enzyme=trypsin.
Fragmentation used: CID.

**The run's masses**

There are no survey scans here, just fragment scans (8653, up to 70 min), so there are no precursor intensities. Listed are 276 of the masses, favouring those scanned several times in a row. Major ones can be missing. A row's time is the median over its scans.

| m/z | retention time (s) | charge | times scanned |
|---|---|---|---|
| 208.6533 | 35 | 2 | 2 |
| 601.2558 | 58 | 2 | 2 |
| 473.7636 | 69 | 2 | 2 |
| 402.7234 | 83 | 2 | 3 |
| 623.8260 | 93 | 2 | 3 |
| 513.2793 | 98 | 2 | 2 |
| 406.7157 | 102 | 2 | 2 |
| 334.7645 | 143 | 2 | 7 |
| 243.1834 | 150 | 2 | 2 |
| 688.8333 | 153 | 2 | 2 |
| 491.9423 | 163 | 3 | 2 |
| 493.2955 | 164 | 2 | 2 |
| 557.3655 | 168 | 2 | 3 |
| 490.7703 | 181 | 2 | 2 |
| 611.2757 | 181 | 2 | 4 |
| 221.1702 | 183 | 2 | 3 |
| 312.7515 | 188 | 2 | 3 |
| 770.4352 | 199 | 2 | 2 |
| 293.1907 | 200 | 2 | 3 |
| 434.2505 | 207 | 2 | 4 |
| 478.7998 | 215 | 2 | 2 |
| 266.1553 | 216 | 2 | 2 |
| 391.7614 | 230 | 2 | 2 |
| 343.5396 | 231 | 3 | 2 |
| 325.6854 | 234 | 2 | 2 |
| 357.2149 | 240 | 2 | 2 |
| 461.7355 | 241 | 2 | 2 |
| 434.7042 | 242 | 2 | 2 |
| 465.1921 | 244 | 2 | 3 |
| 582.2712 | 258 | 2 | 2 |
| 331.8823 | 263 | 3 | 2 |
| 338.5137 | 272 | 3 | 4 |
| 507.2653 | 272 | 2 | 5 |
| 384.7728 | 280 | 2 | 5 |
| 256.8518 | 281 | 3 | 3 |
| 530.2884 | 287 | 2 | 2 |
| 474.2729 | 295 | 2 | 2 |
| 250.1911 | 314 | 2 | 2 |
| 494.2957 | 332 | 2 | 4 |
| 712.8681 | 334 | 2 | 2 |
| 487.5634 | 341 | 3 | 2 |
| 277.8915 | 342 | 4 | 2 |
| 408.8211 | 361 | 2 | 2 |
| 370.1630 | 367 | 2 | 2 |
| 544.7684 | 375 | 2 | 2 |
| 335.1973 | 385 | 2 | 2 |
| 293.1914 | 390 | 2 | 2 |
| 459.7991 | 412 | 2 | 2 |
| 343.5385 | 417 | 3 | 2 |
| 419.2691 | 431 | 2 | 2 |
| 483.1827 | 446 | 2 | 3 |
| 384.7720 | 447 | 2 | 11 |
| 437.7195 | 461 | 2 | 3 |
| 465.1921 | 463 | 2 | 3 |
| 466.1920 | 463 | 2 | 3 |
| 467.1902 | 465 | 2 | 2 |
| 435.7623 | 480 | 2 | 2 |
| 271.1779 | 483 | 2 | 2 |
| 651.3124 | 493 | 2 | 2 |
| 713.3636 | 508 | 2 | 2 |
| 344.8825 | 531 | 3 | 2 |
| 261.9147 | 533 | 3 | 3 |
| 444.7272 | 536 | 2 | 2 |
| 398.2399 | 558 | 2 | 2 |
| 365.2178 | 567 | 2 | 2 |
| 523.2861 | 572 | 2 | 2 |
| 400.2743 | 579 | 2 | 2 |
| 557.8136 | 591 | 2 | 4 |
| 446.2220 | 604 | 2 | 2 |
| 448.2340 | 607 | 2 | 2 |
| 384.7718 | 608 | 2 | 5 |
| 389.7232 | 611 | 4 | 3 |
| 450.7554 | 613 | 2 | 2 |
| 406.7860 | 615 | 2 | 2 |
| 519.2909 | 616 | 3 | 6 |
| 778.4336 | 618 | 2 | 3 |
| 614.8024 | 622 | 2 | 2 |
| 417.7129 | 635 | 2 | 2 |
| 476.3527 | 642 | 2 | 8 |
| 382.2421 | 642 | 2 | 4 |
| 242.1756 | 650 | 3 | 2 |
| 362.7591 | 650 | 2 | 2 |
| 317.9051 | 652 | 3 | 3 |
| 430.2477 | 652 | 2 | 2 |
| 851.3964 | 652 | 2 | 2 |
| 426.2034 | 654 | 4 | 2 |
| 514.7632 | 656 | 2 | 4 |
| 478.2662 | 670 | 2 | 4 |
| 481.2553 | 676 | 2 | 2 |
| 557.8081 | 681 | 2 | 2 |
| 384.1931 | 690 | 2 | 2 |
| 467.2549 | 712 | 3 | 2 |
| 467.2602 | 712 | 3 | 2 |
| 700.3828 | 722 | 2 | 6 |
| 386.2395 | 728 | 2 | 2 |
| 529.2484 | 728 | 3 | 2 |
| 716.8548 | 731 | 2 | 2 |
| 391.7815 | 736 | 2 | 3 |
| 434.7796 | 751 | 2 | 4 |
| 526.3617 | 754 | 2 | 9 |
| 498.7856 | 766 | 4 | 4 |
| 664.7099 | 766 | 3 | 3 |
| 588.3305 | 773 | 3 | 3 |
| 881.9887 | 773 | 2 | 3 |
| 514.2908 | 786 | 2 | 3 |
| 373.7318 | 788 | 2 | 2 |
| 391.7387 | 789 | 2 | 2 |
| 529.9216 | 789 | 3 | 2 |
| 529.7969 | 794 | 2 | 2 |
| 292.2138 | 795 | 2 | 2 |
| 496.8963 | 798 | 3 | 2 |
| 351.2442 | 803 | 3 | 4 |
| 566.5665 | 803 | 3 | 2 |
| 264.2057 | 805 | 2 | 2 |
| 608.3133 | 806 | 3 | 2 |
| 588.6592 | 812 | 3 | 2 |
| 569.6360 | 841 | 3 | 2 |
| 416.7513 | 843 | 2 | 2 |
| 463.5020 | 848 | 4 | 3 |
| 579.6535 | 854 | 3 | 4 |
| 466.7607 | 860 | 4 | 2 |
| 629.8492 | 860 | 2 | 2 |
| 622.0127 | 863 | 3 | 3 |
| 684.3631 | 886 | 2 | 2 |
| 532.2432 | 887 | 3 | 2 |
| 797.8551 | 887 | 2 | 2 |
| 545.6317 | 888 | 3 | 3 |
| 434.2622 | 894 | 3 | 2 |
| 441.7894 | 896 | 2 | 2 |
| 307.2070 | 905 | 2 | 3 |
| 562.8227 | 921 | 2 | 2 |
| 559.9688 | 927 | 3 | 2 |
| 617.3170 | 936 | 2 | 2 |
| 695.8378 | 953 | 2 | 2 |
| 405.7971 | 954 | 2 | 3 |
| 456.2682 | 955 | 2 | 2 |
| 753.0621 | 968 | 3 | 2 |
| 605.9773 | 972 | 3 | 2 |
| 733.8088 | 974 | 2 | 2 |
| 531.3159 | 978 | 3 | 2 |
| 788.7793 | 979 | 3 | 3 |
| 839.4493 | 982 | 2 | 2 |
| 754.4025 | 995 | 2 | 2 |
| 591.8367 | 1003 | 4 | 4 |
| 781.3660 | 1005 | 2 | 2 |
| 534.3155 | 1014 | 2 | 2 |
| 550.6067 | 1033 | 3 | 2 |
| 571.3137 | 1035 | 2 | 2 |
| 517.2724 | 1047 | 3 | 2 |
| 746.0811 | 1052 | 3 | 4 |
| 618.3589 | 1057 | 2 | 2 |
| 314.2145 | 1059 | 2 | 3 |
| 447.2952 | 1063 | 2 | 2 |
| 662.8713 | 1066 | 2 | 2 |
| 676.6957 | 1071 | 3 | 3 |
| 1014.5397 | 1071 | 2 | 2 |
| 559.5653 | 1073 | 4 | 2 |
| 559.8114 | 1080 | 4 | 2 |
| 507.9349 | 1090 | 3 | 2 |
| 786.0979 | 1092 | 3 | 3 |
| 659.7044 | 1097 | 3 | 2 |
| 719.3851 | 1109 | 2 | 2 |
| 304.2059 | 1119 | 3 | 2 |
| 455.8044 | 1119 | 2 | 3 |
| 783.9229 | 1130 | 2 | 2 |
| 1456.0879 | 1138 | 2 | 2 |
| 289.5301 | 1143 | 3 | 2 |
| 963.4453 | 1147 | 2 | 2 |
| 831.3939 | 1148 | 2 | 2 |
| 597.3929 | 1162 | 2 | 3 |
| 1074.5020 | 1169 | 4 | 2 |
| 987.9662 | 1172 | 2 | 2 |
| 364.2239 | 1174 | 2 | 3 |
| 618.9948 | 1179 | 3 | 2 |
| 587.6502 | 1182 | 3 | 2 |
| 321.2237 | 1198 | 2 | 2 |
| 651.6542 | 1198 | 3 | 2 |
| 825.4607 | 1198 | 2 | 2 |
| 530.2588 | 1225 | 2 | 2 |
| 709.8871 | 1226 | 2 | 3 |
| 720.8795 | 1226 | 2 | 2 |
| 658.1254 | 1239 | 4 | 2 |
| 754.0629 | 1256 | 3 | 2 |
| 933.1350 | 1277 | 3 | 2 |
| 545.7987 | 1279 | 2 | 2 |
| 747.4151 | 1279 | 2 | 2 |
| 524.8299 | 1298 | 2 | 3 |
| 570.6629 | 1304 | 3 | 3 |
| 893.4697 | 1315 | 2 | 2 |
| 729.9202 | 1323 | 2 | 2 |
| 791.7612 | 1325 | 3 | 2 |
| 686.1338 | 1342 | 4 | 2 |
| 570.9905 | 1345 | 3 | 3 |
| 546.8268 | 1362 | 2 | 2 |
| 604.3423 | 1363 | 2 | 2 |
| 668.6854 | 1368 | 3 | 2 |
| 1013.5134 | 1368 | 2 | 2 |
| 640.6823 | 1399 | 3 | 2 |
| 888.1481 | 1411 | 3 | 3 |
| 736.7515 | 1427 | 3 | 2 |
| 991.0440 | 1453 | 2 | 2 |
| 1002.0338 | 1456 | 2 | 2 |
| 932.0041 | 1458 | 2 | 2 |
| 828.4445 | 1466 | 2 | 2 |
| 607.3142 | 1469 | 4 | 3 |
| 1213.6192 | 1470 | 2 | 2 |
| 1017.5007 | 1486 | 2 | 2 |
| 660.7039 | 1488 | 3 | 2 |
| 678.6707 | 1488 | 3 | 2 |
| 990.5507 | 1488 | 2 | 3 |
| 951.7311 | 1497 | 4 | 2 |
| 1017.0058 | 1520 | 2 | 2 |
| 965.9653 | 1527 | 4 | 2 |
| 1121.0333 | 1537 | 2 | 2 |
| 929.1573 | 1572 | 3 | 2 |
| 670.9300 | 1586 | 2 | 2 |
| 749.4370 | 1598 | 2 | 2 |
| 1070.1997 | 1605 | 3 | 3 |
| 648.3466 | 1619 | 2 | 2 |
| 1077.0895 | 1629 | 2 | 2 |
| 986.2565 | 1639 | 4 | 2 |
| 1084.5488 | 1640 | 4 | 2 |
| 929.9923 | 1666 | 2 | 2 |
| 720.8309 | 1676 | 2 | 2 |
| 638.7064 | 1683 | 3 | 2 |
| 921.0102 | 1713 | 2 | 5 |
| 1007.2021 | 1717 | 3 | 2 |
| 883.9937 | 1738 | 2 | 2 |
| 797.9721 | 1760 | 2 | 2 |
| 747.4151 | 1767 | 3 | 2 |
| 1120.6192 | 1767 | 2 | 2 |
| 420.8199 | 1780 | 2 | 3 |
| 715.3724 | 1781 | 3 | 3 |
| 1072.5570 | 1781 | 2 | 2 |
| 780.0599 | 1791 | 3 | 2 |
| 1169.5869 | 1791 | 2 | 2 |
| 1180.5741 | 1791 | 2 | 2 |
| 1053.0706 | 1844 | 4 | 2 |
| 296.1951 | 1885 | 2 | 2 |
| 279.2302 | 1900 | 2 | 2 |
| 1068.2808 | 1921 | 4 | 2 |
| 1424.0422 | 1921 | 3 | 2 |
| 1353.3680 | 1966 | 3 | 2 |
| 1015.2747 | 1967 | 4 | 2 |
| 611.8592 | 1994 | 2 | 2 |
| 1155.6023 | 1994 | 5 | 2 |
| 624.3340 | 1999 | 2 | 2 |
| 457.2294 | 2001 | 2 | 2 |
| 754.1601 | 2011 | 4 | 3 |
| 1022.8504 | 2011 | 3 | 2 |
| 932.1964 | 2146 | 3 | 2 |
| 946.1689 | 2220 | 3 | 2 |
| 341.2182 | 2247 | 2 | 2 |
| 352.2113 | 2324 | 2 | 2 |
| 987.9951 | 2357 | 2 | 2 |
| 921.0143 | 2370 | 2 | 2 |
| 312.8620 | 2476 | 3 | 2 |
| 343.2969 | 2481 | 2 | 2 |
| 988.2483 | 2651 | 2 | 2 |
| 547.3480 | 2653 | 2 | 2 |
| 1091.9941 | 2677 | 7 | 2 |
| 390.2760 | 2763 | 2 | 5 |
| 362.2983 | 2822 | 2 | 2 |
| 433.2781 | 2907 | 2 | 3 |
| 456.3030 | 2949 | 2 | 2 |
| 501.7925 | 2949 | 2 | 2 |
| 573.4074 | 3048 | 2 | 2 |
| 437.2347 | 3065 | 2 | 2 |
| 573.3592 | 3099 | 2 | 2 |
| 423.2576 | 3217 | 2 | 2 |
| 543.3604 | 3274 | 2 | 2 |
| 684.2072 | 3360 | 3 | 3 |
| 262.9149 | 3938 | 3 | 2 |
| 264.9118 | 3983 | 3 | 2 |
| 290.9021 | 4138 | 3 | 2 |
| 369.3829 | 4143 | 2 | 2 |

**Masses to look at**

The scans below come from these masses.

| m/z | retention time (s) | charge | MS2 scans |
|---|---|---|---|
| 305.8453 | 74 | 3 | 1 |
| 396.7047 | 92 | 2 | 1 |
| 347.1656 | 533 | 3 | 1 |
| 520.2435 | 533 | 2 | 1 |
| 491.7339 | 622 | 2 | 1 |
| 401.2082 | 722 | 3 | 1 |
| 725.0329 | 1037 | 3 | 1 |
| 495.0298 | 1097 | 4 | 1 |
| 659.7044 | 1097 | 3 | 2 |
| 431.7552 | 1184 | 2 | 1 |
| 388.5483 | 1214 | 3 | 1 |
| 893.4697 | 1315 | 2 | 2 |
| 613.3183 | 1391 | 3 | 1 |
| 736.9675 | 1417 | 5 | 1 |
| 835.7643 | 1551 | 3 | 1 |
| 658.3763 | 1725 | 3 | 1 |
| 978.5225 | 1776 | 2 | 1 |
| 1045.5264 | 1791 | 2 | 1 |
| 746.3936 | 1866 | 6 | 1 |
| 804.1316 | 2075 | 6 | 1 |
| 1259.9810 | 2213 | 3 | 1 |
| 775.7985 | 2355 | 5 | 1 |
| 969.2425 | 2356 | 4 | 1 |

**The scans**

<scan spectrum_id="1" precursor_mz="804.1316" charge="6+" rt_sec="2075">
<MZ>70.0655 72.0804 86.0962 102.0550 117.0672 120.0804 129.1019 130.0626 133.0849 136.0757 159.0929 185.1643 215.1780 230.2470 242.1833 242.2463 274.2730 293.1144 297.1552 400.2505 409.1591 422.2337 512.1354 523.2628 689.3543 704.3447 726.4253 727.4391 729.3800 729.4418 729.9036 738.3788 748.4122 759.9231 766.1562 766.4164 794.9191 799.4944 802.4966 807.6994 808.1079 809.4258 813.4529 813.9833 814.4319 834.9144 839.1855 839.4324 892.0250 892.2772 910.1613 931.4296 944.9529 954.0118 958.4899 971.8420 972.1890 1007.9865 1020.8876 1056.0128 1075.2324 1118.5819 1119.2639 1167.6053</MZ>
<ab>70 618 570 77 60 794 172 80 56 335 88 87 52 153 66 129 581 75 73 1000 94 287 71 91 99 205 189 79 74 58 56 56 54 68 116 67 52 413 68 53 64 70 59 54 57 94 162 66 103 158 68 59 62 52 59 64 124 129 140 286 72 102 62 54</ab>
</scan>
Fragment assignments: no assignments
Ranking: none found

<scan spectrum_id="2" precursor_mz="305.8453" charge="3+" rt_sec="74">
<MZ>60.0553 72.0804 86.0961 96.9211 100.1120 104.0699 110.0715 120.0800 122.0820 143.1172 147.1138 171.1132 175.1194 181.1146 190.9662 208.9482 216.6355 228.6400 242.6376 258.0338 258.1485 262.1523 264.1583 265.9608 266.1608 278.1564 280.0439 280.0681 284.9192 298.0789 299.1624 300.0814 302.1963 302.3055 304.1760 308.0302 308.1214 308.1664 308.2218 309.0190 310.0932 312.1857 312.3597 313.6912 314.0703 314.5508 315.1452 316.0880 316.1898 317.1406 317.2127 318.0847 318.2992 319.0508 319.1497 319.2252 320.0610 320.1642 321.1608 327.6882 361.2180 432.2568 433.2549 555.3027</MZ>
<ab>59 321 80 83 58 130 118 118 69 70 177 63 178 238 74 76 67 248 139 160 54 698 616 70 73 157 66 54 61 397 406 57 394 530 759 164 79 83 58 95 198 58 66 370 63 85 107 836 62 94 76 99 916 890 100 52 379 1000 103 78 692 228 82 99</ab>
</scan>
Fragment assignments: 72.08 [Imm-V], 110.07 [Imm-H], 120.08 [Imm-F], 175.12 [y1], 181.11 [y3++], 216.64 [y4++], 242.64 [b4++], 262.15 [y2], 266.16 [b2], 278.16 [b5++], 327.69 [b6++], 361.22 [y3], 432.26 [y4], 555.30 [b5]
Ranking:
#1 HKAFAVSR, 90%

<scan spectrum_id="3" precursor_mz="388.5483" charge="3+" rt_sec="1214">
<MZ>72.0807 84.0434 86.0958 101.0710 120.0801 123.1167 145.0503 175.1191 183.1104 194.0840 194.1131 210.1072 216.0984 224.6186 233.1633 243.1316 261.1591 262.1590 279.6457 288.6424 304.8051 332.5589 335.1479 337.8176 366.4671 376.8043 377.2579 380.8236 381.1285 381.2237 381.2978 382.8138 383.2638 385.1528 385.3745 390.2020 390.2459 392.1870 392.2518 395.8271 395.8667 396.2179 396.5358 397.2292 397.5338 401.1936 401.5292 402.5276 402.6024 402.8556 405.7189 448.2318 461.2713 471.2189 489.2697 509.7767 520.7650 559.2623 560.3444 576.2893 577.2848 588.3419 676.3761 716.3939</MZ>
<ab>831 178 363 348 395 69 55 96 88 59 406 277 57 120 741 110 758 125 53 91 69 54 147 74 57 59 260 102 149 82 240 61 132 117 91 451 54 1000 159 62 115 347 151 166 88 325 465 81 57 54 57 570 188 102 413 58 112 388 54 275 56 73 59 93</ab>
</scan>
Fragment assignments: 72.08 [Imm-V], 84.04 [Imm-E-H2O], 86.10 [Imm-L/I], 101.07 [Imm-Q], 120.08 [Imm-F], 175.12 [y1], 224.62 [y3++], 233.16 [a2], 243.13 [internal LE], 261.16 [b2], 335.15 [y2], 390.20 [b3], 448.23 [y3], 461.27 [a4], 489.27 [b4], 559.26 [y4-NH3], 560.34 [a5], 576.29 [y4], 588.34 [b5], 716.39 [b6]
Ranking:
#1 FLEVVQLC[+57.0215]R, 99%

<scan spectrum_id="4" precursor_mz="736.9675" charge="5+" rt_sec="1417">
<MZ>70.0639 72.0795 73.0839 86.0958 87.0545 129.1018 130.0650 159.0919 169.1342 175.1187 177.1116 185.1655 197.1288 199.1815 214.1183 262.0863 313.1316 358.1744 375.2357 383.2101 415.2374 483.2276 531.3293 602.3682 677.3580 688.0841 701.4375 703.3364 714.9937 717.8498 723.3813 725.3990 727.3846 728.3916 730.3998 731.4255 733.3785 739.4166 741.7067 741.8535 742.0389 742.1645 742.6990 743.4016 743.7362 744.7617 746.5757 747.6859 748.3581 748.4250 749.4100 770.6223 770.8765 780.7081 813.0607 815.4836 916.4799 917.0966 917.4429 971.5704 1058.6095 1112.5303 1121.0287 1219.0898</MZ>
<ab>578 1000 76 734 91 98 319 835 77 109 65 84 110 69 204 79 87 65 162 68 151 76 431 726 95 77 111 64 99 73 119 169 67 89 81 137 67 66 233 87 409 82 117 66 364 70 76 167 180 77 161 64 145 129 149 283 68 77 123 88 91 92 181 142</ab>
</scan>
Fragment assignments: 70.06 [Imm-P], 72.08 [Imm-V], 73.08 [Imm-V 13C], 86.10 [Imm-L/I], 159.09 [Imm-W], 169.13 [internal VP-CO], 175.12 [y1], 197.13 [internal VP], 358.17 [internal SGVN], 375.24 [y3], 383.21 [internal PVW], 531.33 [y5], 602.37 [y6], 701.44 [y7], 733.38 [precursor-H2O^5], 747.69 [b21+++], 813.06 [b23+++], 815.48 [y8], 971.57 [y10], 1058.61 [y11], 1121.03 [b21++], 1219.09 [b23++]
Ranking:
#1 LGVHPESC[+57.0215]HGWVLGEHGDSSVPVWSGVNVAGVSLR, 90%

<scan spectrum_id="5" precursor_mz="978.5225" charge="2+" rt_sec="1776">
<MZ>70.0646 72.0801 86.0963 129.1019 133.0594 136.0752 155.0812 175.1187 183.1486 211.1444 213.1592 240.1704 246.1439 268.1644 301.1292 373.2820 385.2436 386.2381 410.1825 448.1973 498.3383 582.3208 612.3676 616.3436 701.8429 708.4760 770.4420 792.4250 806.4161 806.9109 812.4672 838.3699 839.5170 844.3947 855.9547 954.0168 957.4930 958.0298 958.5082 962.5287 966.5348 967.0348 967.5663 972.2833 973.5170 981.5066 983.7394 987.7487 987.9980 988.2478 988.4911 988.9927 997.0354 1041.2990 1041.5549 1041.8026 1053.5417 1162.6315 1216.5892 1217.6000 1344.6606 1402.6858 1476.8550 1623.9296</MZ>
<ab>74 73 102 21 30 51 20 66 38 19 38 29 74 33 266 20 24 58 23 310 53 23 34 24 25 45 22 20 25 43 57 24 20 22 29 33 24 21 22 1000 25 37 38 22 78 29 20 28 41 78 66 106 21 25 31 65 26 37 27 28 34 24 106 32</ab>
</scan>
Fragment assignments: 70.06 [Imm-P], 72.08 [Imm-V], 86.10 [Imm-L/I], 133.06 [y1], 136.08 [Imm-Y], 246.14 [y2], 612.37 [y6], 1053.54 [b8], 1162.63 [y10-NH3], 1216.59 [b9], 1217.60 [b9 13C], 1344.66 [b10]
Ranking:
#1 FPQYLQYLYQGPIVLN, 50%

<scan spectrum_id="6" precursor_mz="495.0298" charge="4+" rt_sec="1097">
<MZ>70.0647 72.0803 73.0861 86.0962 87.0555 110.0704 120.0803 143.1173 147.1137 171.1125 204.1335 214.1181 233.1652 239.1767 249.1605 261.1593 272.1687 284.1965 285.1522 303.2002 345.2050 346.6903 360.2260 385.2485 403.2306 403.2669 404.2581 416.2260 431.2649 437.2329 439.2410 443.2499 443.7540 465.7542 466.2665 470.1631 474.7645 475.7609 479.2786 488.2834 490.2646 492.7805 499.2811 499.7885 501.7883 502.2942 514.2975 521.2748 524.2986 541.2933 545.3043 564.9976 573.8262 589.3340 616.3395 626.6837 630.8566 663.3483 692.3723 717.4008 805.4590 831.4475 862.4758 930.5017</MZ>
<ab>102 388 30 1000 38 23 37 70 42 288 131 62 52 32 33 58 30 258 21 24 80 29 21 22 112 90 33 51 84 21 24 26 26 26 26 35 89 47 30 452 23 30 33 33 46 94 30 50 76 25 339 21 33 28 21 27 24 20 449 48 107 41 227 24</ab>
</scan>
Fragment assignments: 70.06 [Imm-P], 72.08 [Imm-V], 86.10 [Imm-L/I], 87.06 [Imm-N], 110.07 [Imm-H], 147.11 [y1], 214.12 [b2], 285.15 [b3], 404.26 [y3], 416.23 [b8++], 439.24 [y7++], 465.75 [b9++], 474.76 [y8++], 521.27 [b5], 524.30 [y9++], 565.00 [y15+++], 573.83 [y10++], 626.68 [y17+++], 630.86 [y11++], 663.35 [y5], 717.40 [b7], 831.45 [b8], 930.50 [b9]
Ranking:
#1 VNAHVPVNVVATIQMKEK, 99%

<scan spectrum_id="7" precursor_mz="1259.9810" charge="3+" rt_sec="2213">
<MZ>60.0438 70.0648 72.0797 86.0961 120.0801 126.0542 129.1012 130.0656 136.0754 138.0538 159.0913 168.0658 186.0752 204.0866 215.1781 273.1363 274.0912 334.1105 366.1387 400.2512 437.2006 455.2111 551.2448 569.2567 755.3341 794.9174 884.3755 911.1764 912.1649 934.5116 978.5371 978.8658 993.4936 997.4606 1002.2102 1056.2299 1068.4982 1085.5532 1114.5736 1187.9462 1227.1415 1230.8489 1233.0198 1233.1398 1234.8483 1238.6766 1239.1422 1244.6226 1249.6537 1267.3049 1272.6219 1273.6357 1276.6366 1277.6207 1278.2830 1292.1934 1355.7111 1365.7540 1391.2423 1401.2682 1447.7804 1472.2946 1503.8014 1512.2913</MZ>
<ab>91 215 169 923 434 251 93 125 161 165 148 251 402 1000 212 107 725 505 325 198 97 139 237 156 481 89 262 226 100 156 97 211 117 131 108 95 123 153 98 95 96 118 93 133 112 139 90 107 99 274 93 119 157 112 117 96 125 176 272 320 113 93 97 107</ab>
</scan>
Fragment assignments: 60.04 [Imm-S], 70.06 [Imm-P], 72.08 [Imm-V], 86.10 [Imm-L/I], 129.10 [y1-H2O], 159.09 [Imm-W], 437.20 [b4-H2O], 455.21 [b4], 551.24 [b5-H2O], 569.26 [b5], 755.33 [b6], 884.38 [b7], 993.49 [y18++], 997.46 [b8], 1068.50 [b9], 1085.55 [y20++], 1355.71 [y25++], 1391.24 [y26++], 1447.78 [y27++], 1512.29 [y28++]
Ranking:
#1 [-17.0265]-QELTNWEIAQTVLVALHSSSPTQEVMEEATLIVK, 60%

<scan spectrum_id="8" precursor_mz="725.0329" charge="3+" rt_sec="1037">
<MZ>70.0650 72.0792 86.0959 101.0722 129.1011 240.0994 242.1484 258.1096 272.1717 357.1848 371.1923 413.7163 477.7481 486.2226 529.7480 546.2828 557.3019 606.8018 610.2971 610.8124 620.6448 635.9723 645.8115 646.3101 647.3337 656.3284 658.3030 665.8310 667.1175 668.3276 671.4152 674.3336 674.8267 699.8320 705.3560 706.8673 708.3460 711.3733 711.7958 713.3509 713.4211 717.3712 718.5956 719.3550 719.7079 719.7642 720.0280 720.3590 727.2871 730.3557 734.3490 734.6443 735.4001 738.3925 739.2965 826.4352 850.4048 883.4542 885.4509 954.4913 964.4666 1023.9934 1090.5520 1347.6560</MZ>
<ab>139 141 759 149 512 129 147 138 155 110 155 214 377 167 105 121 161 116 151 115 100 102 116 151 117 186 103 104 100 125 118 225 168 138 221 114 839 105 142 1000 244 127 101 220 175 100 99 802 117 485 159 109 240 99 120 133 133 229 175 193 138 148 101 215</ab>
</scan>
Fragment assignments: 72.08 [Imm-V], 86.10 [Imm-L/I], 101.07 [Imm-Q], 240.10 [internal QE-H2O], 242.15 [internal LQ], 258.11 [internal QE], 357.18 [y7++], 371.19 [internal ELQ], 413.72 [y8++], 477.75 [y10++], 486.22 [y4], 557.30 [b5], 610.30 [b10++], 645.81 [b11++], 646.31 [b11++ 13C], 656.33 [y6], 674.33 [b12++], 713.35 [y7], 719.36 [precursor-NH3+++], 720.36 [b6], 826.44 [y8], 883.45 [y9], 954.49 [y10], 964.47 [b18++], 1090.55 [b9], 1347.66 [b12]
Ranking:
#1 KSQNVYELQEAGIGGICHAR, 99%

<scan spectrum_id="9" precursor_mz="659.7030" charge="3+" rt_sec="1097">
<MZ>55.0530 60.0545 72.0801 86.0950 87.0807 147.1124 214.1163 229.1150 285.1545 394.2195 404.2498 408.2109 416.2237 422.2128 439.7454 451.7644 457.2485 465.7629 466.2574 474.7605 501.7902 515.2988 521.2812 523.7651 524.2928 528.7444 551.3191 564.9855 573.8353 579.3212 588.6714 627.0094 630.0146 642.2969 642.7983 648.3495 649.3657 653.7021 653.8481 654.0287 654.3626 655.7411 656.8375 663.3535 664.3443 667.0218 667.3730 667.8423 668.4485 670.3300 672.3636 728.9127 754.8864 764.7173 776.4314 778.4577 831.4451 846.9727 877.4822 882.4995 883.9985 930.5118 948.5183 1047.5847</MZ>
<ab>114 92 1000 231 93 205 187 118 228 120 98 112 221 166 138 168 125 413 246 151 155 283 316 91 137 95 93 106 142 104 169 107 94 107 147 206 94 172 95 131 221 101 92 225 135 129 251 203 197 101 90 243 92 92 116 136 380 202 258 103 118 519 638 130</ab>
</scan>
The same neutral mass as scan 6, in a different charge state and at about the same time. Shared peaks include that scan's b9++, y1, y3, y5, y8++, y9++, y10++ and y15+++.
Fragment assignments: 72.08 [Imm-V], 86.10 [Imm-L/I], 147.11 [y1], 214.12 [b2], 285.15 [b3], 394.22 [a4], 404.25 [y3], 416.22 [b8++], 422.21 [b4], 457.25 [b9-NH3++], 465.76 [b9++], 474.76 [y8++], 515.30 [b10++], 521.28 [b5], 524.29 [y9++], 564.99 [y15+++], 573.84 [y10++], 649.37 [b13-NH3++], 653.70 [precursor-H2O+++], 654.03 [precursor-NH3+++], 654.36 [precursor-NH3+++ 13C], 663.35 [y5], 728.91 [y13++], 776.43 [y6], 778.46 [y14++], 831.45 [b8], 846.97 [y15++], 877.48 [y7], 882.50 [y16++], 930.51 [b9], 948.52 [y8], 1047.58 [y9]
Ranking:
#1 VNAHVPVNVVATIQMKEK, 99%

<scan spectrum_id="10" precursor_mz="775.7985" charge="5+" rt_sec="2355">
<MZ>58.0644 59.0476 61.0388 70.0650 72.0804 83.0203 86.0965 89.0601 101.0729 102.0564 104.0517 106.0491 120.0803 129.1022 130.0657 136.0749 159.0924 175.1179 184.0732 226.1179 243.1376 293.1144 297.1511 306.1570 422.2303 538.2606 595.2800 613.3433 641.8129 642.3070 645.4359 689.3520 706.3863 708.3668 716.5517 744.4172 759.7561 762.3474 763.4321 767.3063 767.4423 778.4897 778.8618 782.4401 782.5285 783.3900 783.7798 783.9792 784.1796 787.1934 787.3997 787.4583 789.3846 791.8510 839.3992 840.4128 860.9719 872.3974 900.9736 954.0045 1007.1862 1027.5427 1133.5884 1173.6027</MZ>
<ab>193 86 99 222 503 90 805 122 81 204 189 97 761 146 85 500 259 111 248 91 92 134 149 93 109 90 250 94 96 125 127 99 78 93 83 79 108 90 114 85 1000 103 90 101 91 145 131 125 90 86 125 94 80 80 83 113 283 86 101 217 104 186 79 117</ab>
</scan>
Fragment assignments: 70.07 [Imm-P], 72.08 [Imm-V], 86.10 [Imm-L/I], 104.05 [Imm-M], 120.08 [Imm-F], 136.07 [Imm-Y], 159.09 [Imm-W], 175.12 [y1], 226.12 [internal PGA], 243.14 [b2], 293.11 [internal YE], 538.26 [y4], 595.28 [y5], 641.81 [y12++], 708.37 [y6], 839.40 [y7], 860.97 [b15++], 954.00 [b16++], 1027.54 [b17++], 1133.59 [b10-NH3], 1173.60 [b19++]
Ranking:
#1 LEWPKVPSNVRSVVEWFYEFVPGAAFMLGFSER via the M+1 peak, 90%

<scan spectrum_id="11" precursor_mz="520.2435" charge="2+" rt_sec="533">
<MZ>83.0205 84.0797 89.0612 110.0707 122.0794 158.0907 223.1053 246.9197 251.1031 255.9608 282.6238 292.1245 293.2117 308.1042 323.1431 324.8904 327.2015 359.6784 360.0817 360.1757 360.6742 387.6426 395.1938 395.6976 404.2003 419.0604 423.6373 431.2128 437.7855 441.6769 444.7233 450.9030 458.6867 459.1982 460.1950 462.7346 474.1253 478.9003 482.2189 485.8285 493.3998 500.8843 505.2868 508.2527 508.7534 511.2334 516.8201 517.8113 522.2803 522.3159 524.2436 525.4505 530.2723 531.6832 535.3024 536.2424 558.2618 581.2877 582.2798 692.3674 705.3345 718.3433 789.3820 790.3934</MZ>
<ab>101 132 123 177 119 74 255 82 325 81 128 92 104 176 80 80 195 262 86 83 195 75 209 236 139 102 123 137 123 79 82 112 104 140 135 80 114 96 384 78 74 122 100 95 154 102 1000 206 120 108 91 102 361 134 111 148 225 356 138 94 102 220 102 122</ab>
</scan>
Fragment assignments: 110.07 [Imm-H], 158.09 [y1-NH3], 223.11 [a2], 251.10 [b2], 359.68 [y5++], 395.19 [y6++], 459.20 [b4], 482.22 [y3], 511.23 [precursor-H2O++], 530.27 [a5], 558.26 [b5], 581.29 [y4], 705.33 [b6], 718.34 [y5], 789.38 [y6]
Ranking:
#1 SYAHVFC[+57.0215]R, 98%

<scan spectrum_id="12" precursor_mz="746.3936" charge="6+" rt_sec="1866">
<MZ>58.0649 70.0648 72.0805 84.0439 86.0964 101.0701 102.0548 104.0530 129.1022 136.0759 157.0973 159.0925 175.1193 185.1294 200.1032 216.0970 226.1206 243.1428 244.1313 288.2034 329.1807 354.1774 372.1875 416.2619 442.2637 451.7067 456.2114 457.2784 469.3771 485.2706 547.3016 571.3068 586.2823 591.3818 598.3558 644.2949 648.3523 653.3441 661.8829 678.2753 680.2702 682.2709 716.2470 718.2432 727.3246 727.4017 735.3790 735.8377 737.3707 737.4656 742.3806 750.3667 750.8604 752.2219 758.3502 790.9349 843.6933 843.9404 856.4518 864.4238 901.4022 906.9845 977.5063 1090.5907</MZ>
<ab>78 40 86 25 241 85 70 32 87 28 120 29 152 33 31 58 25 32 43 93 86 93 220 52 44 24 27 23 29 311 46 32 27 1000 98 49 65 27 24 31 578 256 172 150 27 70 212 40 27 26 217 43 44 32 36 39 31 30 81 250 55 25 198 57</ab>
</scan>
Fragment assignments: 70.06 [Imm-P], 72.08 [Imm-V], 84.04 [Imm-E-H2O], 86.10 [Imm-L/I], 101.07 [a1], 102.05 [Imm-E], 104.05 [Imm-M], 159.09 [Imm-W], 175.12 [y1], 571.31 [y14+++], 586.28 [b5], 661.88 [y11++], 790.93 [y13++], 856.45 [y14++], 901.40 [b7]
Ranking:
#1 QELTNWEIAQTVLVALHSSSPTQEVMEEATLIVKKHC[+57.0215]PR, 60%

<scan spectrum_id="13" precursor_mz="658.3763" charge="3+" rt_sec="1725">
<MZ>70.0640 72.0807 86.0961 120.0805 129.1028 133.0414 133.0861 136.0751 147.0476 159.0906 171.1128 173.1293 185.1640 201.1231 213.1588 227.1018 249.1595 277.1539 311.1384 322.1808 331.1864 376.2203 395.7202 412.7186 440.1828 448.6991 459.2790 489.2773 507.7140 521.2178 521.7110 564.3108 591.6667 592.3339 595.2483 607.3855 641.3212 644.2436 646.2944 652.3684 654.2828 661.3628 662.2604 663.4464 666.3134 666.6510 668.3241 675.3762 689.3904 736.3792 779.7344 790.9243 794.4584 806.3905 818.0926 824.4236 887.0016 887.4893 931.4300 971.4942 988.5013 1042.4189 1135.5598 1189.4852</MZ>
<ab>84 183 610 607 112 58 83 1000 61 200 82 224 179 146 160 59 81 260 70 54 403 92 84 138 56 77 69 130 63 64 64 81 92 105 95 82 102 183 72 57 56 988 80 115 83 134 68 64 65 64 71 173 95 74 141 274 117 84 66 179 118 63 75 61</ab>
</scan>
Fragment assignments: 72.08 [Imm-V], 86.10 [Imm-L/I], 129.10 [y1-H2O], 159.09 [Imm-W], 173.13 [a2], 201.12 [b2], 395.72 [y7++], 489.28 [y4], 591.67 [y15+++], 592.33 [b10++], 652.37 [precursor-H2O+++], 689.39 [y6], 887.00 [y15++]
Ranking:
#1 SLWDILKLDVTTVADRK, 90%

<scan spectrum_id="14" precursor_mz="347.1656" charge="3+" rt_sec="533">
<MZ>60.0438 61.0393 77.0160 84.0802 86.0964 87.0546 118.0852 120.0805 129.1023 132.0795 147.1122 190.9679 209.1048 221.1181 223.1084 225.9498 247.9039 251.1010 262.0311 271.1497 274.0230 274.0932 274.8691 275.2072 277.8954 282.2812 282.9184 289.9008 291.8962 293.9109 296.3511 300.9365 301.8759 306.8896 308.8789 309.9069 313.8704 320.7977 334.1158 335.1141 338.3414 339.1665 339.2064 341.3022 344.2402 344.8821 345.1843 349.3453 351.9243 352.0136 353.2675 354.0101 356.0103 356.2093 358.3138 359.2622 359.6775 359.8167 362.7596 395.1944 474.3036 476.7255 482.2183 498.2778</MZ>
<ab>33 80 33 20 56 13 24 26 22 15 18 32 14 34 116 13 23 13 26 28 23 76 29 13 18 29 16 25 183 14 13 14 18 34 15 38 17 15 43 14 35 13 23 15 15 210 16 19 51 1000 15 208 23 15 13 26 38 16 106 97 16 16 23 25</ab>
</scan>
Same neutral mass as scan 11, in a different charge state and at about the same time. The peaks in common include scan 11's b2, y3, y5++ and y6++.
Fragment assignments: 60.04 [a1], 120.08 [Imm-F], 223.11 [a2], 251.10 [b2], 359.68 [y5++], 395.19 [y6++], 476.73 [y7++], 482.22 [y3]
Ranking:
#1 SYAHVFC[+57.0215]R, 90%

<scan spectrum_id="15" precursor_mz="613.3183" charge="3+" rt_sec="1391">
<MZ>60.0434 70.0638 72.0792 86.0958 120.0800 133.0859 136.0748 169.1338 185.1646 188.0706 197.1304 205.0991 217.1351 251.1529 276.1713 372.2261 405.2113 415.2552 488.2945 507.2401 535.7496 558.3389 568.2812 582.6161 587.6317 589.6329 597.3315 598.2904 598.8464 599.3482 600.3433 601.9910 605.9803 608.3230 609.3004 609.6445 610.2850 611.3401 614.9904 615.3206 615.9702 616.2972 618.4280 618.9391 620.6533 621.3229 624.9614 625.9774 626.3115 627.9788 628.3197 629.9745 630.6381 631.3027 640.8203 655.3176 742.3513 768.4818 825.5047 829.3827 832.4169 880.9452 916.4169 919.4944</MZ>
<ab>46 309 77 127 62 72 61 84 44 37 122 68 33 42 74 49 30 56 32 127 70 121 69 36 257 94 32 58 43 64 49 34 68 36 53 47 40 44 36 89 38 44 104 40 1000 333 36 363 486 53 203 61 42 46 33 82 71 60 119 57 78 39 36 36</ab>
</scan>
Fragment assignments: 86.10 [Imm-L/I], 169.13 [a2], 197.13 [b2], 276.17 [y2], 405.21 [y3], 507.24 [y9++], 535.75 [y10++], 558.34 [b5], 568.28 [y4], 640.82 [y12++], 655.32 [y5], 742.35 [y6], 768.48 [b7], 825.50 [b8], 829.38 [y7], 916.42 [y8]
Ranking:
#1 VPFTLPLGPSSSSYETR, 99%

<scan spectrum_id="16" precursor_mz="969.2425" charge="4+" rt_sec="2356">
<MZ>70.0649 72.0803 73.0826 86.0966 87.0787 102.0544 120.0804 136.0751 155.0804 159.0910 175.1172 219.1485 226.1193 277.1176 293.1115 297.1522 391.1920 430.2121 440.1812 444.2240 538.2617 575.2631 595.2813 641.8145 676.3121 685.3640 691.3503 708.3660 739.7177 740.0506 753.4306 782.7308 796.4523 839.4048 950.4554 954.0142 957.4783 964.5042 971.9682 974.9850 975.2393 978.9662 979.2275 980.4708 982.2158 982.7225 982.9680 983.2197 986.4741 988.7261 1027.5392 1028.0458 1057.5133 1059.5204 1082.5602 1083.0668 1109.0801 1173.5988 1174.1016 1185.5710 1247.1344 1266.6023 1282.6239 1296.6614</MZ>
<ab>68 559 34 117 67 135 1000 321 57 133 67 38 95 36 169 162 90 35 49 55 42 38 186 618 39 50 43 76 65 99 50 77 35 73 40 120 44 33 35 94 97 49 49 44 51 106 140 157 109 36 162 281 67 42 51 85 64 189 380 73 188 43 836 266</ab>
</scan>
Fragment assignments: 70.06 [Imm-P], 72.08 [Imm-V], 73.08 [Imm-V 13C], 86.10 [Imm-L/I], 102.05 [Imm-E], 120.08 [Imm-F], 136.08 [Imm-Y], 155.08 [internal PG], 159.09 [Imm-W], 175.12 [y1], 226.12 [internal PGA], 277.12 [internal EF], 293.11 [internal YE], 391.19 [y3], 440.18 [internal FYE], 444.22 [internal PGAAF], 538.26 [y4], 575.26 [internal PGAAFM], 595.28 [y5], 641.81 [y12++], 685.36 [b17+++], 691.35 [y13++], 708.37 [y6], 739.72 [b18+++], 740.05 [b18+++ 13C], 753.43 [b6], 782.73 [b19+++], 796.45 [b14++], 839.40 [y7], 954.01 [b16++], 986.47 [y8], 1027.54 [b17++], 1028.05 [b17++ 13C], 1057.51 [y9], 1109.08 [b18++], 1173.60 [b19++], 1174.10 [b19++ 13C], 1185.57 [y11], 1247.13 [b20++], 1282.62 [y12], 1296.66 [b21++]
Ranking:
#1 LEWPKVPSNVRSVVEWFYEFVPGAAFMLGFSER, 99%

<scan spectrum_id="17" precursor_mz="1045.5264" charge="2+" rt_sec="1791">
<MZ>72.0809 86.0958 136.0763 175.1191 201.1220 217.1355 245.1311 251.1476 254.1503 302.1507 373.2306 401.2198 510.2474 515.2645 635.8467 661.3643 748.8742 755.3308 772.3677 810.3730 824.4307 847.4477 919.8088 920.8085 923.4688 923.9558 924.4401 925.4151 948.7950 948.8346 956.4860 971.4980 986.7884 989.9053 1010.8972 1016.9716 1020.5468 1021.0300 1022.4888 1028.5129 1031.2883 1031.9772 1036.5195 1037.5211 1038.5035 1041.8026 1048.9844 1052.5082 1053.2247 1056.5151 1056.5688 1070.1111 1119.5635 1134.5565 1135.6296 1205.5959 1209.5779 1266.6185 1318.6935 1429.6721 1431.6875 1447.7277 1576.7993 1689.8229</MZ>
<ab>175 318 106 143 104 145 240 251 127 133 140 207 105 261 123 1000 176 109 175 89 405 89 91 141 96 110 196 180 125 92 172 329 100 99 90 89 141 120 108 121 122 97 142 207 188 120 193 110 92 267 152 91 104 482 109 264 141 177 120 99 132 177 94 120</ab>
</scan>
Fragment assignments: 72.08 [Imm-V], 86.10 [Imm-L/I], 136.08 [Imm-Y], 175.12 [y1], 217.14 [a2], 245.13 [b2], 302.15 [b3], 401.22 [b4], 515.26 [b5], 661.36 [y5], 755.33 [b7-NH3], 772.37 [b7], 824.43 [y6], 923.47 [y15++], 956.49 [b9], 971.50 [y7], 1036.52 [precursor-H2O++], 1119.56 [b10], 1134.56 [y8], 1205.60 [y9], 1266.62 [b11], 1318.69 [y10], 1429.67 [b12], 1447.73 [y11], 1689.82 [y13]
Ranking:
#1 MIGVNQELAYFYPELFR, 99%

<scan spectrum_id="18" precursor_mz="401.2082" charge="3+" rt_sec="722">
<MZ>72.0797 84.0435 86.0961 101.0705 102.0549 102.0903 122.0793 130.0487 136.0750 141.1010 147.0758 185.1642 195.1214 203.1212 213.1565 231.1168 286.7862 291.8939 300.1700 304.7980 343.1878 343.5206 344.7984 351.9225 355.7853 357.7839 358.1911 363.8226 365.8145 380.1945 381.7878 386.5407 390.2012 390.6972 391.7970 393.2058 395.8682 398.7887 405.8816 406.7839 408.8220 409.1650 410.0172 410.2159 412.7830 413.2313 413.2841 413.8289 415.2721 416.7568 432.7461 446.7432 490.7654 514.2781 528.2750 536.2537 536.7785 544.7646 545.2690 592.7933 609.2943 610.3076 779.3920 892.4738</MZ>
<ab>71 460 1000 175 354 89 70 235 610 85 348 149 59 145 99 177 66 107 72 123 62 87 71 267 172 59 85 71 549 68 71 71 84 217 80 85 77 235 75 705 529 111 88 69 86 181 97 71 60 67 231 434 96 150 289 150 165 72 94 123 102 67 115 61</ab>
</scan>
Fragment assignments: 84.04 [Imm-E-H2O], 86.10 [Imm-L/I], 101.07 [Imm-Q], 102.05 [Imm-E], 130.05 [y1-NH3], 136.08 [Imm-Y], 147.08 [y1], 300.17 [b2], 380.19 [internal HEI], 390.20 [b6++], 446.74 [b7++], 528.28 [b8++], 536.25 [y8-NH3++], 544.76 [y8++], 545.27 [y8++ 13C], 779.39 [b6], 892.47 [b7]
Ranking:
#1 IWGRHEIYQ, 95%

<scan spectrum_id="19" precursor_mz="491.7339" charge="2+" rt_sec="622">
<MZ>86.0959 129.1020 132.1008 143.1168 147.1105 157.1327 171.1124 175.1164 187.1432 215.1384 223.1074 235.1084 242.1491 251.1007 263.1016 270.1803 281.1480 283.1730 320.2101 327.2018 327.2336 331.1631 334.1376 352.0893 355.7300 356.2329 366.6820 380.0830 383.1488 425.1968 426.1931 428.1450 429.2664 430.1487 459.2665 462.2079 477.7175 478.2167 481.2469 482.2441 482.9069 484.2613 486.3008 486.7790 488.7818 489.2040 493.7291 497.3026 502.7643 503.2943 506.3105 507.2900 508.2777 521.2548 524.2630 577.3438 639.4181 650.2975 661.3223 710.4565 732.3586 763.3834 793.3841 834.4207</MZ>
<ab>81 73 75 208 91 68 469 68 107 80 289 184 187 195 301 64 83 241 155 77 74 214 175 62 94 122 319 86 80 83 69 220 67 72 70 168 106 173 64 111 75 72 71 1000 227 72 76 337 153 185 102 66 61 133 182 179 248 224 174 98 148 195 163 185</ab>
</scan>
Against scan 11, this peptide measures about 57.02 Da lighter. The peaks in common include scan 11's b2. Moved by the same mass, divided by the ion's charge: scan 11's y3 to 425.20, y4 to 524.26, y5 to 661.32, y5++ to 331.16, y6 to 732.36.
Fragment assignments: 175.12 [y1], 223.11 [a2], 251.10 [b2], 331.16 [y5++], 366.68 [y6++], 425.20 [y3], 524.26 [y4], 661.32 [y5], 732.36 [y6]
Ranking:
#1 SYAHVFCR, 99%

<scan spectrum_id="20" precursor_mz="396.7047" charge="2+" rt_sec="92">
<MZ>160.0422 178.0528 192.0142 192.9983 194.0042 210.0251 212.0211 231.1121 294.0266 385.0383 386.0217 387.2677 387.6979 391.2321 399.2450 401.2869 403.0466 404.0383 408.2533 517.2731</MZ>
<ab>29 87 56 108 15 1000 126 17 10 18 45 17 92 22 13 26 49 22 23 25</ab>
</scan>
Fragment assignments: 387.70 [precursor-H2O++], 517.27 [y5]
Ranking:
#1 QFSSRPA, 55%

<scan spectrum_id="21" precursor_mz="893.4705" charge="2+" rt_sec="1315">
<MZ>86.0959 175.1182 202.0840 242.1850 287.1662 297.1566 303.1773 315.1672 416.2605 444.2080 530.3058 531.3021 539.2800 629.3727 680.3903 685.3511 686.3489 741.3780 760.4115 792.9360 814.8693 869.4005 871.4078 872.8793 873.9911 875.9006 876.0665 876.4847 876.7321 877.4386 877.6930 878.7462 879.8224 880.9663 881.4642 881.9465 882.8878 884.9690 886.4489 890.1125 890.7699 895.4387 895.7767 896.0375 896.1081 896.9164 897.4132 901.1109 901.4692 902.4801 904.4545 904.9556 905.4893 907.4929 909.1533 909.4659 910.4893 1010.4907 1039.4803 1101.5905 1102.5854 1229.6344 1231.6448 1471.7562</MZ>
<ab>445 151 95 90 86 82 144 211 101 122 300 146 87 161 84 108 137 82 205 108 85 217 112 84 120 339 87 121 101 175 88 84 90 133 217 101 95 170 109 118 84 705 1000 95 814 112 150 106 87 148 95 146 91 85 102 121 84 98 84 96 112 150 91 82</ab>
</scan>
Fragment assignments: 86.10 [Imm-L/I], 175.12 [y1], 202.08 [b2], 287.17 [a3], 297.16 [b3-H2O], 303.18 [y2], 315.17 [b3], 416.26 [y3], 444.21 [b4], 530.31 [y4], 539.28 [b5-H2O], 629.37 [y5], 685.35 [b6], 760.41 [y6], 792.94 [y13++], 884.97 [precursor-NH3++], 895.44 [b8-H2O], 1101.59 [y9], 1102.59 [y9 13C], 1229.63 [y10], 1471.76 [y12]
Ranking:
#1 NSIELQNNLMVNLQR, 99%

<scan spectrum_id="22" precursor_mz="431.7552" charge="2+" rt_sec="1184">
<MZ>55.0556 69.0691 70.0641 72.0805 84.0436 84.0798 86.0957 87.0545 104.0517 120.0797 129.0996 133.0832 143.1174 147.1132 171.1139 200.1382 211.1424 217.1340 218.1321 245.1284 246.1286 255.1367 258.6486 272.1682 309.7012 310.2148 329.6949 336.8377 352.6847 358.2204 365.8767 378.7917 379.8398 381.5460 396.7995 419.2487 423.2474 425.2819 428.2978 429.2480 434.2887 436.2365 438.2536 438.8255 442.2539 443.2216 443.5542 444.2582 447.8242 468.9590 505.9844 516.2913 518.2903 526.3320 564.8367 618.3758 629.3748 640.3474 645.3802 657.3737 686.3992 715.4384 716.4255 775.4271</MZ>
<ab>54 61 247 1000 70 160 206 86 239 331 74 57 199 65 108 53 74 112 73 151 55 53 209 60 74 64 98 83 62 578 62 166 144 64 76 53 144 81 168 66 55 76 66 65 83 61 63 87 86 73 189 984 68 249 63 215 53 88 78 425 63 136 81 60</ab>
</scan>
Fragment assignments: 70.06 [Imm-P], 84.08 [Imm-K-NH3], 86.10 [Imm-L/I], 120.08 [Imm-F], 147.11 [y1], 217.13 [a2], 245.13 [b2], 358.22 [y7++], 423.25 [precursor-NH3++], 516.29 [b5], 618.38 [y6], 629.37 [b6], 715.44 [y7]
Ranking:
#1 FPSAIISK, 90%

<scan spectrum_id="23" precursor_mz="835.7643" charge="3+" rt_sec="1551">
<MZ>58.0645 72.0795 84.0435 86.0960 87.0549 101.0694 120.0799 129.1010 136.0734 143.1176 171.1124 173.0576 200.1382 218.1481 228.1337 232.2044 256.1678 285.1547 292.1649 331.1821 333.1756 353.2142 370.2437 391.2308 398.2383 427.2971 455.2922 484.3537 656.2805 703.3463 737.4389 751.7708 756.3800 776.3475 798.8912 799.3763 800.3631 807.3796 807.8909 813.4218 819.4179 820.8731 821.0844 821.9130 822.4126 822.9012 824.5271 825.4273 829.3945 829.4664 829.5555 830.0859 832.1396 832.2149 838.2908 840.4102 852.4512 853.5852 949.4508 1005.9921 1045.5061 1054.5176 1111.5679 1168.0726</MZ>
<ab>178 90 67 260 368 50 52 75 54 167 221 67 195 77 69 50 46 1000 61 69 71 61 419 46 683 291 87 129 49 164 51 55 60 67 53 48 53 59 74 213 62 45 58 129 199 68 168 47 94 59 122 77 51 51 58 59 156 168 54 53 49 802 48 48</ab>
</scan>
Fragment assignments: 84.04 [Imm-Q-NH3], 86.10 [Imm-L/I], 87.05 [Imm-N], 101.07 [Imm-Q], 129.10 [y1-H2O], 136.07 [Imm-Y], 143.12 [a2], 171.11 [b2], 200.14 [y2-H2O], 218.15 [y2], 228.13 [internal LN], 285.15 [b3], 333.18 [y3], 370.24 [a4], 398.24 [b4], 830.09 [precursor-NH3+++], 949.45 [y17++], 1005.99 [y18++], 1045.51 [y19-H2O++], 1054.52 [y19++], 1168.07 [y21++]
Ranking:
#1 GLNIPLSTLLSSTQSC[+57.0215]HYSIDAK, 90%

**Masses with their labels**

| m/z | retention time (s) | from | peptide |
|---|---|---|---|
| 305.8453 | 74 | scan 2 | HKAFAVSR |
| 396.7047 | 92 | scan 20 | QFSSRPA (uncertain) |
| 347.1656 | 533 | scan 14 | SYAHVFC[+57.0215]R |
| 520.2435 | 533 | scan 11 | SYAHVFC[+57.0215]R |
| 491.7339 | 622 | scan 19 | SYAHVFCR |
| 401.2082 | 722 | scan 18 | IWGRHEIYQ |
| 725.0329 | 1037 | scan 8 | KSQNVYELQEAGIGGICHAR |
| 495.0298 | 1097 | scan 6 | VNAHVPVNVVATIQMKEK |
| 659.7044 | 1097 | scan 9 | VNAHVPVNVVATIQMKEK |
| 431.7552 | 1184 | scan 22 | FPSAIISK |
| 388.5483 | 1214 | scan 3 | FLEVVQLC[+57.0215]R |
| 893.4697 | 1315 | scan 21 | NSIELQNNLMVNLQR |
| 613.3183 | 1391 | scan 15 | VPFTLPLGPSSSSYETR |
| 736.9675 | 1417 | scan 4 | LGVHPESC[+57.0215]HGWVLGEHGDSSVPVWSGVNVAGVSLR |
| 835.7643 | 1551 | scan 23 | GLNIPLSTLLSSTQSC[+57.0215]HYSIDAK |
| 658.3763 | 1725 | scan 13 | SLWDILKLDVTTVADRK |
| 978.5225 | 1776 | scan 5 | FPQYLQYLYQGPIVLN (uncertain) |
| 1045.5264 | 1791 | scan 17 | MIGVNQELAYFYPELFR |
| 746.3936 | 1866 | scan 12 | QELTNWEIAQTVLVALHSSSPTQEVMEEATLIVKKHC[+57.0215]PR (uncertain) |
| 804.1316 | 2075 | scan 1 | no label |
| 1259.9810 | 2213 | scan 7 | [-17.0265]-QELTNWEIAQTVLVALHSSSPTQEVMEEATLIVK (uncertain) |
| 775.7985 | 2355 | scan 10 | LEWPKVPSNVRSVVEWFYEFVPGAAFMLGFSER via the M+1 peak |
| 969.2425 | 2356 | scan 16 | LEWPKVPSNVRSVVEWFYEFVPGAAFMLGFSER |